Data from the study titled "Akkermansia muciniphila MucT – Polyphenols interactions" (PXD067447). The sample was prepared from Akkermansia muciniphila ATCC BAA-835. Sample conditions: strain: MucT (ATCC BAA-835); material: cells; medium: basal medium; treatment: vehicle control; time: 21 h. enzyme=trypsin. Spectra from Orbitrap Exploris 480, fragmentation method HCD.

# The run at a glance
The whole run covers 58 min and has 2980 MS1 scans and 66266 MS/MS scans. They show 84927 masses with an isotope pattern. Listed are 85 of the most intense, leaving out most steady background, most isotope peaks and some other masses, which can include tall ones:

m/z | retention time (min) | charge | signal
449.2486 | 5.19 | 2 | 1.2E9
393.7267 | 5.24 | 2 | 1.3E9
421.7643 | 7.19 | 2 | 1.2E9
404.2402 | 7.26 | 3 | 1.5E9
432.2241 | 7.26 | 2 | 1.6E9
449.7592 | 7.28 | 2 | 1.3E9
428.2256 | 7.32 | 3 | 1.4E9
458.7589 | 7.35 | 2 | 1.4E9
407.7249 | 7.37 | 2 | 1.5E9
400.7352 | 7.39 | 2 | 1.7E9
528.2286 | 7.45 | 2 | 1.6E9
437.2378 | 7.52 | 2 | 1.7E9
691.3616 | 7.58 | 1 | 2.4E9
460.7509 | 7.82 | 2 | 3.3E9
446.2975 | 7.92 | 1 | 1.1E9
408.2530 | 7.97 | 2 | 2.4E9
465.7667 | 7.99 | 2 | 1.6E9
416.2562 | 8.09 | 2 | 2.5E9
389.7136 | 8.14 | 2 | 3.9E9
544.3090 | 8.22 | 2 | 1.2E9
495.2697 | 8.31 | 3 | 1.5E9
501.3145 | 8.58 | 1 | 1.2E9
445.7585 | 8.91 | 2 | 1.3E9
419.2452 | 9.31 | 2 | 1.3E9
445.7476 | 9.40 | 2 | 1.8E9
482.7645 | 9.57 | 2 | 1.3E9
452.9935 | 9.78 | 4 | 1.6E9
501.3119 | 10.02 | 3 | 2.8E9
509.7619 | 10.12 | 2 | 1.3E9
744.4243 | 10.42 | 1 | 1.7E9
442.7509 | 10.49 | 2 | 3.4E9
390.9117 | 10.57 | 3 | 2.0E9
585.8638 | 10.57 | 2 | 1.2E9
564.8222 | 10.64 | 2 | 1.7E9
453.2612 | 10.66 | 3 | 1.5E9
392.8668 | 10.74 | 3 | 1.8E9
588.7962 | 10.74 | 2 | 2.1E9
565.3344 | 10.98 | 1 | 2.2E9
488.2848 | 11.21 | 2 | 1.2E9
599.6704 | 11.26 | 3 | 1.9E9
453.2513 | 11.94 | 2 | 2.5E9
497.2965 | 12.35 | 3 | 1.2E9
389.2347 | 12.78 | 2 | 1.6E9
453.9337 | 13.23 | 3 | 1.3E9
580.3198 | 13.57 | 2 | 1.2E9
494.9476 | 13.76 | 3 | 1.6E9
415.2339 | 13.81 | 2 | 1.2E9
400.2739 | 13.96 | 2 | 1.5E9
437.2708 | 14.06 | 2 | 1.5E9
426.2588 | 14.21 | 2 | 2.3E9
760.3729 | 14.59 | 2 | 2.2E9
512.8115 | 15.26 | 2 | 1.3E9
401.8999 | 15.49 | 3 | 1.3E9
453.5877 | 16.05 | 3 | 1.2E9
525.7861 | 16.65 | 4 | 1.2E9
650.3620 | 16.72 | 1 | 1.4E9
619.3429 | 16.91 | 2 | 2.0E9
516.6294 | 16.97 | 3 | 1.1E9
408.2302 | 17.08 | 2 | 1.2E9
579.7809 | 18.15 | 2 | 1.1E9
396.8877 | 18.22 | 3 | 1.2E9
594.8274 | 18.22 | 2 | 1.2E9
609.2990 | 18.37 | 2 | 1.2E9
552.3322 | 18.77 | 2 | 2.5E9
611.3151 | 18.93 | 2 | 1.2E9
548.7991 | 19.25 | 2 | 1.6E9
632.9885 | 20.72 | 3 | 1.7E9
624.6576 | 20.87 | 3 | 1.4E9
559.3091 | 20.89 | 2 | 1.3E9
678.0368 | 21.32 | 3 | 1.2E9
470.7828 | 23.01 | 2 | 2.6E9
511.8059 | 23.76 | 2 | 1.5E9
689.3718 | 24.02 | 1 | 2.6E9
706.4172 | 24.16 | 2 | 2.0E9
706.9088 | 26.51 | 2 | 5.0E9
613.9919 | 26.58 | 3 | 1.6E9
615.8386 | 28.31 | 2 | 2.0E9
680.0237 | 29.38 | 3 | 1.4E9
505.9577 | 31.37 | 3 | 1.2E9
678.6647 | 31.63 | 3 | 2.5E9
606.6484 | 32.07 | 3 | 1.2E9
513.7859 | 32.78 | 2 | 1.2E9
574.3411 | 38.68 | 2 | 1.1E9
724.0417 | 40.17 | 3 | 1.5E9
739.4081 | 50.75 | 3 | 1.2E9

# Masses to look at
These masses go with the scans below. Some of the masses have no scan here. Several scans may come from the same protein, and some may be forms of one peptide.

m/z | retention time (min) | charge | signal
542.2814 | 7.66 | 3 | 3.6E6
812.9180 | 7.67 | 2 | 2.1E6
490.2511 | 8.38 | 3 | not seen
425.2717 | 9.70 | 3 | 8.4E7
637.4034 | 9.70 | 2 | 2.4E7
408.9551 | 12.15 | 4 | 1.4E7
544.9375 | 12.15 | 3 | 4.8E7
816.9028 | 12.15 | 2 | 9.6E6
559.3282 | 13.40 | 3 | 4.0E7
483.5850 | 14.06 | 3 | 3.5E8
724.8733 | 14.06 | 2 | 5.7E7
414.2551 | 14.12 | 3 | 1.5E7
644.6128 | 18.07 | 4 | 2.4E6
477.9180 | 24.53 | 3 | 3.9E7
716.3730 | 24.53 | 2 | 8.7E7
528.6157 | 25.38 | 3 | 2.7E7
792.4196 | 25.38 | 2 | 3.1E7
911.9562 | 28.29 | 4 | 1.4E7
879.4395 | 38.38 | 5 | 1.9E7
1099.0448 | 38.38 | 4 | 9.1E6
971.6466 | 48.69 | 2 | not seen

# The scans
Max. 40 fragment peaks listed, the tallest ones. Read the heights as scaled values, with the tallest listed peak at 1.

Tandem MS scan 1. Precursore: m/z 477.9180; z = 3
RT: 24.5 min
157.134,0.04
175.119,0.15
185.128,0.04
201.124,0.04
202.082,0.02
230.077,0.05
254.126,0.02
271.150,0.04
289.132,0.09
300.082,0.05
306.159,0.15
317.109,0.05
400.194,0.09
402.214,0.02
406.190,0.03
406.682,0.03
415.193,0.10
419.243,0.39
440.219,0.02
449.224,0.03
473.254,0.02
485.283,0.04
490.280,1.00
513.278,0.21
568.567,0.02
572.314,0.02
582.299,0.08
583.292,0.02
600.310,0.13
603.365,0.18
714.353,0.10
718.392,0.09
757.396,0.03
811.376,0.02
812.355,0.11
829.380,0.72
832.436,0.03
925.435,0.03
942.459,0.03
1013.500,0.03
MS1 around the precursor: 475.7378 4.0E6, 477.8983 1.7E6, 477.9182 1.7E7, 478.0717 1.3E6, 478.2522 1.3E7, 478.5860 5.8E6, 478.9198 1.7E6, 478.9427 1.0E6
Assignment: NRELSNDLAIMR (secure)
Fragment annotation: 157.134 int. LA-CO | 175.119 y1 | 185.128 int. LA | 201.124 int. LS | 202.082 int. SN | 230.077 int. ND | 254.126 b2-NH3 | 271.150 b2 | 289.132 y2-NH3 | 306.159 y2 | 317.109 int. SND | 400.194 b3 | 402.214 y3-NH3 | 406.190 b7-H2O^2+ | 406.682 b7-NH3^2+ | 415.193 b7^2+ | 419.243 y3 | 473.254 y4-NH3 | 485.283 a4 | 490.280 y4 | 513.278 b4 | 572.314 a5 | 582.299 b5-H2O | 600.310 b5 | 603.365 y5 | 714.353 b6 | 718.392 y6 | 811.376 b7-H2O | 812.355 b7-NH3 | 829.380 b7 | 832.436 y7 | 925.435 b8-NH3 | 942.459 b8 | 1013.500 b9

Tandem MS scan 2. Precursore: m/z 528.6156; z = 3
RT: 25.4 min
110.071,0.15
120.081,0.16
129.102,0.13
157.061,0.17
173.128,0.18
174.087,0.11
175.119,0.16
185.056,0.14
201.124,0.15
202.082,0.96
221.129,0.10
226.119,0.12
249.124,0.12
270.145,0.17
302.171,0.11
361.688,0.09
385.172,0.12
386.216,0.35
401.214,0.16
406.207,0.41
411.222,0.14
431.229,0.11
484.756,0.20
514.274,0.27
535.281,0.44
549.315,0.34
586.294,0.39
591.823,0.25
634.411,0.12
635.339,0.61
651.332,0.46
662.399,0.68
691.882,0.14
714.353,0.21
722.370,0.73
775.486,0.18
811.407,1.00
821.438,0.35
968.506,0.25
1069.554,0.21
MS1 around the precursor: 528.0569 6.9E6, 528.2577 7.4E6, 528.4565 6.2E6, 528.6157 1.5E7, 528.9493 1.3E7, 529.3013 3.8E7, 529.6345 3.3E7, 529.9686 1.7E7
Assignment: SNISLTFVAHQPNR (secure)
Fragment annotation: 110.071 immonium H | 120.081 immonium F | 173.128 int. IS-CO | 174.087 a2 | 175.119 y1 | 185.056 b2-NH3 | 201.124 int. IS | 202.082 b2 | 226.119 int. QP | 249.124 y4-NH3^2+ | 302.171 int. SLT | 361.688 y6^2+ | 385.172 b4-NH3 | 386.216 y3 | 411.222 y7^2+ | 484.756 y8^2+ | 514.274 y4 | 535.281 y9^2+ | 591.823 y10^2+ | 635.339 y11^2+ | 651.332 y5 | 691.882 y12^2+ | 722.370 y6 | 821.438 y7 | 968.506 y8 | 1069.554 y9
Likely also present: IAHLNLLPQGQPER [z=3] - 401.214 y3 | 549.315 b5 | 586.294 y5 | 662.399 b6 | 714.353 y6 | 775.486 b7 | 811.407 y7

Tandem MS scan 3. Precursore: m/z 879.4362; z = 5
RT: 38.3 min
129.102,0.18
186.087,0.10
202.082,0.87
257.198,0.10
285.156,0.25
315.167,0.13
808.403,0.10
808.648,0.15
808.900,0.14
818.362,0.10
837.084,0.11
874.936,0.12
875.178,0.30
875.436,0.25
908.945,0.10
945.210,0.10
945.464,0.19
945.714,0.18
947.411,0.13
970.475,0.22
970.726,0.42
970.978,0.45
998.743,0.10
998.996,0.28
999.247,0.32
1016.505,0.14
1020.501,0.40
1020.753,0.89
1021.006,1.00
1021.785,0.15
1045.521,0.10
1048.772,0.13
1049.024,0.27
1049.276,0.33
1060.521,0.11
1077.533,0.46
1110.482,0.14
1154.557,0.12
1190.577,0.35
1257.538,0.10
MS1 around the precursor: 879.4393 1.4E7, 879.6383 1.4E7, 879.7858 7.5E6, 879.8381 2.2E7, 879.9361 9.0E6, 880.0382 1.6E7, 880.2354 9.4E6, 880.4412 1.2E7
Assignment: SNISLTFVAHQPNRLIHYDFFKIGEHAFYEDDDLNAR (uncertain)
Fragment annotation: 202.082 b2 | 315.167 b3 | 818.362 y7 | 947.411 y8 | 1110.482 y9 | 1257.538 y10

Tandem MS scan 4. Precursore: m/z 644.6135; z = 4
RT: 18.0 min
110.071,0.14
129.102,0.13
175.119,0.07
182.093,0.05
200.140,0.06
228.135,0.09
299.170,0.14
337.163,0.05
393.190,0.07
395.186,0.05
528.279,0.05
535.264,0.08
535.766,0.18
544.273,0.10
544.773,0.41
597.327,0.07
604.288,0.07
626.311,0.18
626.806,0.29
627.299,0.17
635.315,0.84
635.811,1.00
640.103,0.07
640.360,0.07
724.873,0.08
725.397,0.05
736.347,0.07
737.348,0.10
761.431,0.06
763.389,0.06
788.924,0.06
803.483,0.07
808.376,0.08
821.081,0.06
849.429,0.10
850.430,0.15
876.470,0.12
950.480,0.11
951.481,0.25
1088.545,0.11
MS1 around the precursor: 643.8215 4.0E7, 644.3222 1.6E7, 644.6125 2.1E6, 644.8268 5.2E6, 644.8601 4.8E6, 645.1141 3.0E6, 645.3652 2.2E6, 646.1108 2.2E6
Assignment: IYRLEKPVKAAHDKDLTHVWR (probable)
Fragment annotation: 110.071 immonium H | 175.119 y1 | 299.170 y4^2+ | 597.327 y4 | 640.103 p-H2O^4+ | 640.360 p-NH3^4+ | 724.873 y12^2+ | 761.431 b13^2+ | 788.924 y13^2+ | 803.483 b6

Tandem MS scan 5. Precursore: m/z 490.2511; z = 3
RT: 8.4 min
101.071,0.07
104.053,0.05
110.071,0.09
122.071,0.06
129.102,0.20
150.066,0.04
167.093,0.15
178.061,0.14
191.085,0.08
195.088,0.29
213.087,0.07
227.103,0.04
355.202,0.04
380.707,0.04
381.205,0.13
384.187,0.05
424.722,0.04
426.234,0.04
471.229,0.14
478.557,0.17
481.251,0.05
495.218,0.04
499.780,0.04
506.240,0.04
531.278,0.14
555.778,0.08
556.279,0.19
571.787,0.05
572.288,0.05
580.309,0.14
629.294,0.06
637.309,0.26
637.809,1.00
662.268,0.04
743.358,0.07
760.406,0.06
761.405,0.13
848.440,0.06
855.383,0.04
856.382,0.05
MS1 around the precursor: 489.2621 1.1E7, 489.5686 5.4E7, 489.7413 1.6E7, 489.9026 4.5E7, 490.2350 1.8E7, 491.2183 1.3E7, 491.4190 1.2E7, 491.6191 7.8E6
Assignment: ESGKPVQPDPEKAS (uncertain)
Fragment annotation: 101.071 immonium Q | 384.187 b4-H2O | 531.278 y5 | 580.309 b6-H2O | 743.358 y7

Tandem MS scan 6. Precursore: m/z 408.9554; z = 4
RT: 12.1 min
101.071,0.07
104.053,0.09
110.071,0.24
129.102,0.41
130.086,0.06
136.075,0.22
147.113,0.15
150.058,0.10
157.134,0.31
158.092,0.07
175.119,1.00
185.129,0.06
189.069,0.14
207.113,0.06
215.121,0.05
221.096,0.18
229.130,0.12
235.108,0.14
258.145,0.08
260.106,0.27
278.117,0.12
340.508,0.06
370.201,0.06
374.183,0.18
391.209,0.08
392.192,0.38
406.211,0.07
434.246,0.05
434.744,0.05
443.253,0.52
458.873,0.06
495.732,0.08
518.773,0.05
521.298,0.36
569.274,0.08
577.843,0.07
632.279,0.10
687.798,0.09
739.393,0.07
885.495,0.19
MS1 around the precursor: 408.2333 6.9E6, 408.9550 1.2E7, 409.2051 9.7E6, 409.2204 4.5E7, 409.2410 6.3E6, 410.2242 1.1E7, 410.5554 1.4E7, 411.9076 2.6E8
Assignment: KLQSADHFHYMQK (probable)
Fragment annotation: 101.071 immonium Q | 104.053 immonium M | 110.071 immonium H | 129.102 y1-H2O | 130.086 y1-NH3 | 136.075 immonium Y | 147.113 y1 | 258.145 y2-NH3 | 406.211 y3 | 495.732 y7^2+ | 569.274 y4 | 632.279 y10^2+ | 687.798 y11-NH3^2+

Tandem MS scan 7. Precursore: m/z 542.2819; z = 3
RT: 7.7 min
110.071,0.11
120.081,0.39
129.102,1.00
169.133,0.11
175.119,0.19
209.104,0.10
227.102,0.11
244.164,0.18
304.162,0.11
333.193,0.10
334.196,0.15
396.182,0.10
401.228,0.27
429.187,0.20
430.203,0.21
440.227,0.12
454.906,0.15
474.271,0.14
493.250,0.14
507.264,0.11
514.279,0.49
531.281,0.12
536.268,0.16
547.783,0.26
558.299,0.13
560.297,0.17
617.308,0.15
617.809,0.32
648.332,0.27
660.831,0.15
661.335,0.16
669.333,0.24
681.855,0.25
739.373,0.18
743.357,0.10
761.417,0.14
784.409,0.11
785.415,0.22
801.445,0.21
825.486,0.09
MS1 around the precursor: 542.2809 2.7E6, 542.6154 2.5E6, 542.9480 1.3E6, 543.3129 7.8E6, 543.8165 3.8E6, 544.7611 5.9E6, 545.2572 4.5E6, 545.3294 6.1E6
Assignment: RESGKPVQPDPEKAS (probable)
Fragment annotation: 209.104 y4-NH3^2+ | 430.203 b4 | 531.281 y5 | 547.783 b10^2+ | 558.299 b5 | 660.831 b12^2+ | 661.335 y13-H2O^2+ | 743.357 y7

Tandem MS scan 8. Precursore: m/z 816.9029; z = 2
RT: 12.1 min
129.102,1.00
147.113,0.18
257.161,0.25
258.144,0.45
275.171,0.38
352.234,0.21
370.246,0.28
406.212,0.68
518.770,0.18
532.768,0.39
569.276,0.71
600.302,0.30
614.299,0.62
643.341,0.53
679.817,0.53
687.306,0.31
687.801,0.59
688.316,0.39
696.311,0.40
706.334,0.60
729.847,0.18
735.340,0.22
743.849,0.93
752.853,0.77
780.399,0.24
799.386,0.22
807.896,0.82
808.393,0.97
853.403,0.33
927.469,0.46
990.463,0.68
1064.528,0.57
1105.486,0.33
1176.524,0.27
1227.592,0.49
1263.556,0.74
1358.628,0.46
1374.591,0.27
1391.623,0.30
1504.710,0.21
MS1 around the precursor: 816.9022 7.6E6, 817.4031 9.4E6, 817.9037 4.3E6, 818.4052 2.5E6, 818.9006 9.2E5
Same neutral mass as scan 6, at another charge and at about the same time. Recurring here: scan 6's y1, y3 and y4.
Assignment: KLQSADHFHYMQK (secure)
Fragment annotation: 129.102 y1-H2O | 147.113 y1 | 257.161 y2-H2O | 258.144 y2-NH3 | 275.171 y2 | 352.234 b3-H2O | 370.246 b3 | 406.212 y3 | 532.768 b9^2+ | 569.276 y4 | 614.299 b10^2+ | 643.341 b6 | 679.817 b11^2+ | 687.306 y11-H2O^2+ | 687.801 y11-NH3^2+ | 696.311 y11^2+ | 706.334 y5 | 735.340 b12-NH3^2+ | 743.849 b12^2+ | 752.853 y12^2+ | 780.399 b7 | 807.896 p-H2O^2+ | 808.393 p-NH3^2+ | 853.403 y6 | 927.469 b8 | 990.463 y7 | 1064.528 b9 | 1105.486 y8 | 1176.524 y9 | 1227.592 b10 | 1263.556 y10 | 1358.628 b11 | 1374.591 y11-NH3 | 1391.623 y11 | 1504.710 y12

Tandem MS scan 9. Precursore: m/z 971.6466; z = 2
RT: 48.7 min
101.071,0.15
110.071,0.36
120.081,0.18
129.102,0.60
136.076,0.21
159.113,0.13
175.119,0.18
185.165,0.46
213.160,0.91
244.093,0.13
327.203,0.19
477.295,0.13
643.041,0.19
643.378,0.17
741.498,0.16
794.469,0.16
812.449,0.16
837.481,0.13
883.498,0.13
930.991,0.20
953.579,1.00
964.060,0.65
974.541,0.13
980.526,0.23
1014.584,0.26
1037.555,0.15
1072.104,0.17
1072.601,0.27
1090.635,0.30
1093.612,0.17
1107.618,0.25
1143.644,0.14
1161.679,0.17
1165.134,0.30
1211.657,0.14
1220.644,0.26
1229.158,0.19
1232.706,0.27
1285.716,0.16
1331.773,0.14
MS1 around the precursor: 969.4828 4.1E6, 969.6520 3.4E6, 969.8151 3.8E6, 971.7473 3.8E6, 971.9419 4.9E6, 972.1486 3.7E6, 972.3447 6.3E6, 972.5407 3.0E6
Assignment: unidentified

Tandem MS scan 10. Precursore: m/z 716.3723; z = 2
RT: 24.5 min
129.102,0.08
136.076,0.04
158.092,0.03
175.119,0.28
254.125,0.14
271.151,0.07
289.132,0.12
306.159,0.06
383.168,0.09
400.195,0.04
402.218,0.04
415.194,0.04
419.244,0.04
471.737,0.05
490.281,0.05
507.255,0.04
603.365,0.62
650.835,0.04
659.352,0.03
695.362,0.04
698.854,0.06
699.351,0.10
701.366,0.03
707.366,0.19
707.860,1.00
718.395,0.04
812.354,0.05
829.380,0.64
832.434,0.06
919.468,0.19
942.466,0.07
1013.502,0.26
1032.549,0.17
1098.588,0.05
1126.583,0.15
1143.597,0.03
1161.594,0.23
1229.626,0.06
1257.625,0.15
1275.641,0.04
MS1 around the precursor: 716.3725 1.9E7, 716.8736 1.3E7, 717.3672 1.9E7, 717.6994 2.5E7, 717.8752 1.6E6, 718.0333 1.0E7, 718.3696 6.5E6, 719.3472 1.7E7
Same neutral mass as scan 1, in a different charge state and at about the same time. Shared peaks include scan 1's b9, y1, y2, y3, y4, y5, y6 and y7.
Assignment: NRELSNDLAIMR (secure)
Fragment annotation: 158.092 y1-NH3 | 175.119 y1 | 254.125 b2-NH3 | 271.151 b2 | 289.132 y2-NH3 | 306.159 y2 | 383.168 b3-NH3 | 400.195 b3 | 402.218 y3-NH3 | 415.194 b7^2+ | 419.244 y3 | 471.737 b8^2+ | 490.281 y4 | 507.255 b9^2+ | 603.365 y5 | 650.835 y11-NH3^2+ | 659.352 y11^2+ | 701.366 y6-NH3 | 707.366 p-H2O^2+ | 707.860 p-NH3^2+ | 718.395 y6 | 812.354 b7-NH3 | 829.380 b7 | 832.434 y7 | 919.468 y8 | 942.466 b8 | 1013.502 b9 | 1032.549 y9 | 1098.588 a10 | 1126.583 b10 | 1161.594 y10 | 1229.626 a11 | 1257.625 b11

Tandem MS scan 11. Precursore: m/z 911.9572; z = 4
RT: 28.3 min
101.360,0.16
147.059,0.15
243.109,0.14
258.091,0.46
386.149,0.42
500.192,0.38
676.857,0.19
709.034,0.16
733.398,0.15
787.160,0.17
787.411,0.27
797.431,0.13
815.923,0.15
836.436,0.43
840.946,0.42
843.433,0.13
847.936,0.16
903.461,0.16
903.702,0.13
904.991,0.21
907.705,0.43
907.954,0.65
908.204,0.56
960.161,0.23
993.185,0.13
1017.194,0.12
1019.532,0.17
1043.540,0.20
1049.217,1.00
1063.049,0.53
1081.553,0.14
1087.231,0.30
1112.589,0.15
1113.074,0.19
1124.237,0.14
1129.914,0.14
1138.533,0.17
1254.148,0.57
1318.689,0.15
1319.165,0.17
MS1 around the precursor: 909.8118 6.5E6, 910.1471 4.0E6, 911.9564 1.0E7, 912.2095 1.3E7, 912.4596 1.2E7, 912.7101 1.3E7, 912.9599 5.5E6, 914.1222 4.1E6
Assignment: none found

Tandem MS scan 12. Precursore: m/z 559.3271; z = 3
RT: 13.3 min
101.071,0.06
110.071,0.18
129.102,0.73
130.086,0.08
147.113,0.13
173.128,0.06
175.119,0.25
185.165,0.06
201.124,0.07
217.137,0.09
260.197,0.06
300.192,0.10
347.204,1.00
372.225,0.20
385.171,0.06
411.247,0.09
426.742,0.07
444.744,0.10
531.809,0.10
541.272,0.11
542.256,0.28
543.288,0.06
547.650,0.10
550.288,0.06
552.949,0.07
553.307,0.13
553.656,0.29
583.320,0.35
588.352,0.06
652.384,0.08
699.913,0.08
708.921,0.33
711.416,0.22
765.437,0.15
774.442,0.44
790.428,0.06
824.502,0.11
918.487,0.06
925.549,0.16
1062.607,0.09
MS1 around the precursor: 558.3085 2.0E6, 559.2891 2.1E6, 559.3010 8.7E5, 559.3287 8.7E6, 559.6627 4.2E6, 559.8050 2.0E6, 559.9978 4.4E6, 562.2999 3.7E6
Assignment: no peptide assigned

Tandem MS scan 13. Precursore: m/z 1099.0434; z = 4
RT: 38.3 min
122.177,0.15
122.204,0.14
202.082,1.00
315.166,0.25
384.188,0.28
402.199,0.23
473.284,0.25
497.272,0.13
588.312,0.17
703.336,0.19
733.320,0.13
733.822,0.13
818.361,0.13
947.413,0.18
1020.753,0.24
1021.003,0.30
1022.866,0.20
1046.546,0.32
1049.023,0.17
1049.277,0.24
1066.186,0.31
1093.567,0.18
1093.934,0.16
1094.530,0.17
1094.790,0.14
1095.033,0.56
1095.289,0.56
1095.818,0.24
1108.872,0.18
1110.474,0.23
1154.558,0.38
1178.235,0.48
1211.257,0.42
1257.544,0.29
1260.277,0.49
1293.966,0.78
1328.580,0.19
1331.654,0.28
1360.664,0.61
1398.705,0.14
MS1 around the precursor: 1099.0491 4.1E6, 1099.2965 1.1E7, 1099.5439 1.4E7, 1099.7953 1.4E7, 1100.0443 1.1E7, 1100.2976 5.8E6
Assignment: SNISLTFVAHQPNRLIHYDFFKIGEHAFYEDDDLNAR (probable)
Fragment annotation: 202.082 b2 | 315.166 b3 | 384.188 b4-H2O | 402.199 b4 | 473.284 y4 | 497.272 b5-H2O | 588.312 y5 | 703.336 y6 | 733.320 y12^2+ | 733.822 y12^2+ M+1 | 818.361 y7 | 947.413 y8 | 1046.546 b18^2+ | 1094.530 p-H2O^4+ | 1094.790 p-NH3^4+ | 1095.033 p-NH3^4+ M+1 | 1095.289 p-NH3^4+ M+2 | 1110.474 y9 | 1257.544 y10 | 1328.580 y11

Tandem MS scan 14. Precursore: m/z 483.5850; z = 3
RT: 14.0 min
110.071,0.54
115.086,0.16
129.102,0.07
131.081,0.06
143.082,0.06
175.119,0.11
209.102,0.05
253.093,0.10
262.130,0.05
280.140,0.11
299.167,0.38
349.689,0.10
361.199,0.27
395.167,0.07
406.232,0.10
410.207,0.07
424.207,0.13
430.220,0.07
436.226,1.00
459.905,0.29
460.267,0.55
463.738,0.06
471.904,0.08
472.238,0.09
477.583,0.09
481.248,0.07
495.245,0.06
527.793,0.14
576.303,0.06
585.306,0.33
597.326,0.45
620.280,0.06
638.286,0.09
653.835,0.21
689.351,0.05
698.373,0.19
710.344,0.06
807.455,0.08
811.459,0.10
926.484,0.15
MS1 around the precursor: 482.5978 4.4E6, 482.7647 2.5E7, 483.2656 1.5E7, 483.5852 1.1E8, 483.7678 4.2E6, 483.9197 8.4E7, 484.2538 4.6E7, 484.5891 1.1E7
Against scan 4, the neutral mass is about 1126.69 Da lighter. Recurring here: that scan's y1, y4 and y4^2+.
Assignment: AAHDKDLTHVWR (secure)
Fragment annotation: 110.071 immonium H | 115.086 a2 | 143.082 b2 | 175.119 y1 | 209.102 int. AH | 253.093 int. HD | 280.140 b3 | 299.167 y4^2+ | 349.689 y5^2+ | 361.199 y2 | 395.167 b4 | 406.232 y6^2+ | 436.226 y10^3+ | 459.905 y11^3+ | 460.267 y3 | 472.238 int. DKDL | 477.583 p-H2O^3+ | 495.245 b9^2+ | 527.793 y8^2+ | 576.303 y9-H2O^2+ | 585.306 y9^2+ | 597.326 y4 | 620.280 b6-H2O | 638.286 b6 | 653.835 y10^2+ | 689.351 y11^2+ | 698.373 y5 | 811.459 y6 | 926.484 y7

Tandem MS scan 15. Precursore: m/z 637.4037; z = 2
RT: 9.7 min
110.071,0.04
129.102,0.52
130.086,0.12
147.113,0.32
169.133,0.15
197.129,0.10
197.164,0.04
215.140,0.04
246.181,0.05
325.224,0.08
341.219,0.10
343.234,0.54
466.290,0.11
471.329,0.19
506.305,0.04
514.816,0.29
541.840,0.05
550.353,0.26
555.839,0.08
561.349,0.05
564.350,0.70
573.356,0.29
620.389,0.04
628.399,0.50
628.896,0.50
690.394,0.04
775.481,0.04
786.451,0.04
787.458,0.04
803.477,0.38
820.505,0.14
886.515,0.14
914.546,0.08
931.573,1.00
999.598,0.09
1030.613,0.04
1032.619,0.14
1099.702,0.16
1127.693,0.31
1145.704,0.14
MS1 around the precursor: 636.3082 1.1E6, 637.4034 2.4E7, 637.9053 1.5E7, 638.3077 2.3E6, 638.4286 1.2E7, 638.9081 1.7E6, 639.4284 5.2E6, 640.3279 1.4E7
Assignment: KIYRLEKPVK (secure)
Fragment annotation: 129.102 y1-H2O | 130.086 y1-NH3 | 147.113 y1 | 169.133 int. PV-CO | 197.129 int. PV | 246.181 y2 | 325.224 y3-H2O | 343.234 y3 | 466.290 b7^2+ | 471.329 y4 | 506.305 b8-NH3^2+ | 514.816 b8^2+ | 555.839 b9-NH3^2+ | 561.349 b4 | 564.350 b9^2+ | 573.356 y9^2+ | 628.399 p-H2O^2+ | 628.896 p-NH3^2+ | 775.481 a6 | 786.451 b6-NH3 | 803.477 b6 | 914.546 b7-NH3 | 931.573 b7 | 1032.619 y8 | 1099.702 a9 | 1127.693 b9 | 1145.704 y9

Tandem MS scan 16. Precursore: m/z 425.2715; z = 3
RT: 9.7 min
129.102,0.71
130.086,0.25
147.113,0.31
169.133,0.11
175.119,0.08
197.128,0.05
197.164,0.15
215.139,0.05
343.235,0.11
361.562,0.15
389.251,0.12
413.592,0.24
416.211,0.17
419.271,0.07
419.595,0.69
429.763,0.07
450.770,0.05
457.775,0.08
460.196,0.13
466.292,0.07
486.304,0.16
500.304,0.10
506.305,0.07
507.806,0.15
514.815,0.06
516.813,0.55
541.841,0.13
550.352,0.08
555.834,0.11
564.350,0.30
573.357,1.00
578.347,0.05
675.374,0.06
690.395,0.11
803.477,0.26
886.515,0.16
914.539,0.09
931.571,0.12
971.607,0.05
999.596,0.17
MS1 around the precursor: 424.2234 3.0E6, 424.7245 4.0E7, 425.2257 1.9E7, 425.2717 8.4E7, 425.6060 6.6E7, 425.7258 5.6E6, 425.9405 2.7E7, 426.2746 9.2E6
Same neutral mass as scan 15, at another charge and at about the same time. Shared peaks include scan 15's b6, b7, b7^2+, b8^2+, b9^2+, y1, y3 and y9^2+.
Assignment: KIYRLEKPVK (secure)
Fragment annotation: 129.102 y1-H2O | 130.086 y1-NH3 | 147.113 y1 | 169.133 int. PV-CO | 197.128 int. PV | 343.235 y3 | 419.271 p-H2O^3+ | 419.595 p-NH3^3+ | 457.775 b7-NH3^2+ | 466.292 b7^2+ | 506.305 b8-NH3^2+ | 507.806 y8-H2O^2+ | 514.815 b8^2+ | 516.813 y8^2+ | 555.834 b9-NH3^2+ | 564.350 b9^2+ | 573.357 y9^2+ | 803.477 b6 | 914.539 b7-NH3 | 931.571 b7

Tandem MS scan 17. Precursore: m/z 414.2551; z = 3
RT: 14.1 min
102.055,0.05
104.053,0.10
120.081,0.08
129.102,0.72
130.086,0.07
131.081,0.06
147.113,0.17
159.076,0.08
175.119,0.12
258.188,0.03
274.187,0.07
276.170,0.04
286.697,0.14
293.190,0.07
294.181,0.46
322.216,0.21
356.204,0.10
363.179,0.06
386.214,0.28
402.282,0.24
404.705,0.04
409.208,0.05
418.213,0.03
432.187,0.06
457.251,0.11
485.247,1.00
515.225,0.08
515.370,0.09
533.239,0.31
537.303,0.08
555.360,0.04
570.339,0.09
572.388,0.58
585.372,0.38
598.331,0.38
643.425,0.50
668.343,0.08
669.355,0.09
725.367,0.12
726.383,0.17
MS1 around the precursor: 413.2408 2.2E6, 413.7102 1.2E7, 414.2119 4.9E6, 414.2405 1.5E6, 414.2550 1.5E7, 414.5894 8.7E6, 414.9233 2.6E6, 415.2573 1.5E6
Assignment: NALADLQIRVK (outside chance)
Fragment annotation: 129.102 y1-H2O | 130.086 y1-NH3 | 147.113 y1 | 258.188 y4^2+ | 322.216 y5^2+ | 402.282 y3 | 515.370 y4 | 598.331 b6 | 643.425 y5 | 726.383 b7

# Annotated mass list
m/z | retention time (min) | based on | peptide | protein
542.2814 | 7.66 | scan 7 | RESGKPVQPDPEKAS | Glycoside hydrolase family 57 (B2UN71)
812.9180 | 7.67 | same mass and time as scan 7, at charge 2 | RESGKPVQPDPEKAS | Glycoside hydrolase family 57 (B2UN71)
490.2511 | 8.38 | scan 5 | ESGKPVQPDPEKAS (uncertain) | Glycoside hydrolase family 57 (B2UN71), if the peptide is right
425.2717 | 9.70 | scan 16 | KIYRLEKPVK | Glycoside hydrolase family 57 (B2UN71)
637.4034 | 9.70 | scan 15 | KIYRLEKPVK | Glycoside hydrolase family 57 (B2UN71)
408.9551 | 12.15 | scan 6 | KLQSADHFHYMQK | Glycoside hydrolase family 57 (B2UN71)
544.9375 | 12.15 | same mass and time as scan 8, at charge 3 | KLQSADHFHYMQK | Glycoside hydrolase family 57 (B2UN71)
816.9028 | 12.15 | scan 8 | KLQSADHFHYMQK | Glycoside hydrolase family 57 (B2UN71)
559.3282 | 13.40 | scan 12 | unassigned | -
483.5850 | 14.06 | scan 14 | AAHDKDLTHVWR | Glycoside hydrolase family 57 (B2UN71)
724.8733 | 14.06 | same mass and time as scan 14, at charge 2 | AAHDKDLTHVWR | Glycoside hydrolase family 57 (B2UN71)
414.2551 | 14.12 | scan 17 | NALADLQIRVK (only a guess) | Glycoside hydrolase family 57 (B2UN71), if the peptide is right
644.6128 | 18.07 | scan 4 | IYRLEKPVKAAHDKDLTHVWR | Glycoside hydrolase family 57 (B2UN71)
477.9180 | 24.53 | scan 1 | NRELSNDLAIMR | Glycoside hydrolase family 57 (B2UN71)
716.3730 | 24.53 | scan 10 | NRELSNDLAIMR | Glycoside hydrolase family 57 (B2UN71)
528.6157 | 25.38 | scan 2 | SNISLTFVAHQPNR | Glycoside hydrolase family 57 (B2UN71)
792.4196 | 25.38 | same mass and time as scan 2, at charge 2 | SNISLTFVAHQPNR | Glycoside hydrolase family 57 (B2UN71)
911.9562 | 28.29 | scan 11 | unassigned | -
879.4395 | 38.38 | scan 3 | SNISLTFVAHQPNRLIHYDFFKIGEHAFYEDDDLNAR (uncertain) | Glycoside hydrolase family 57 (B2UN71), if the peptide is right
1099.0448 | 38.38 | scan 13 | SNISLTFVAHQPNRLIHYDFFKIGEHAFYEDDDLNAR | Glycoside hydrolase family 57 (B2UN71)
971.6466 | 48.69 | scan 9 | unassigned | -

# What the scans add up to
- Scans 1, 2, 4, 6, 7, 8, 10, 13, 14, 15 and 16: 8 peptides of Glycoside hydrolase family 57 (Amuc_1868, B2UN71). These scans cover residues 2-38, 197-208, 317-351 and 381-395 of its 395 residues. Scans 3, 5 and 17 may belong here too.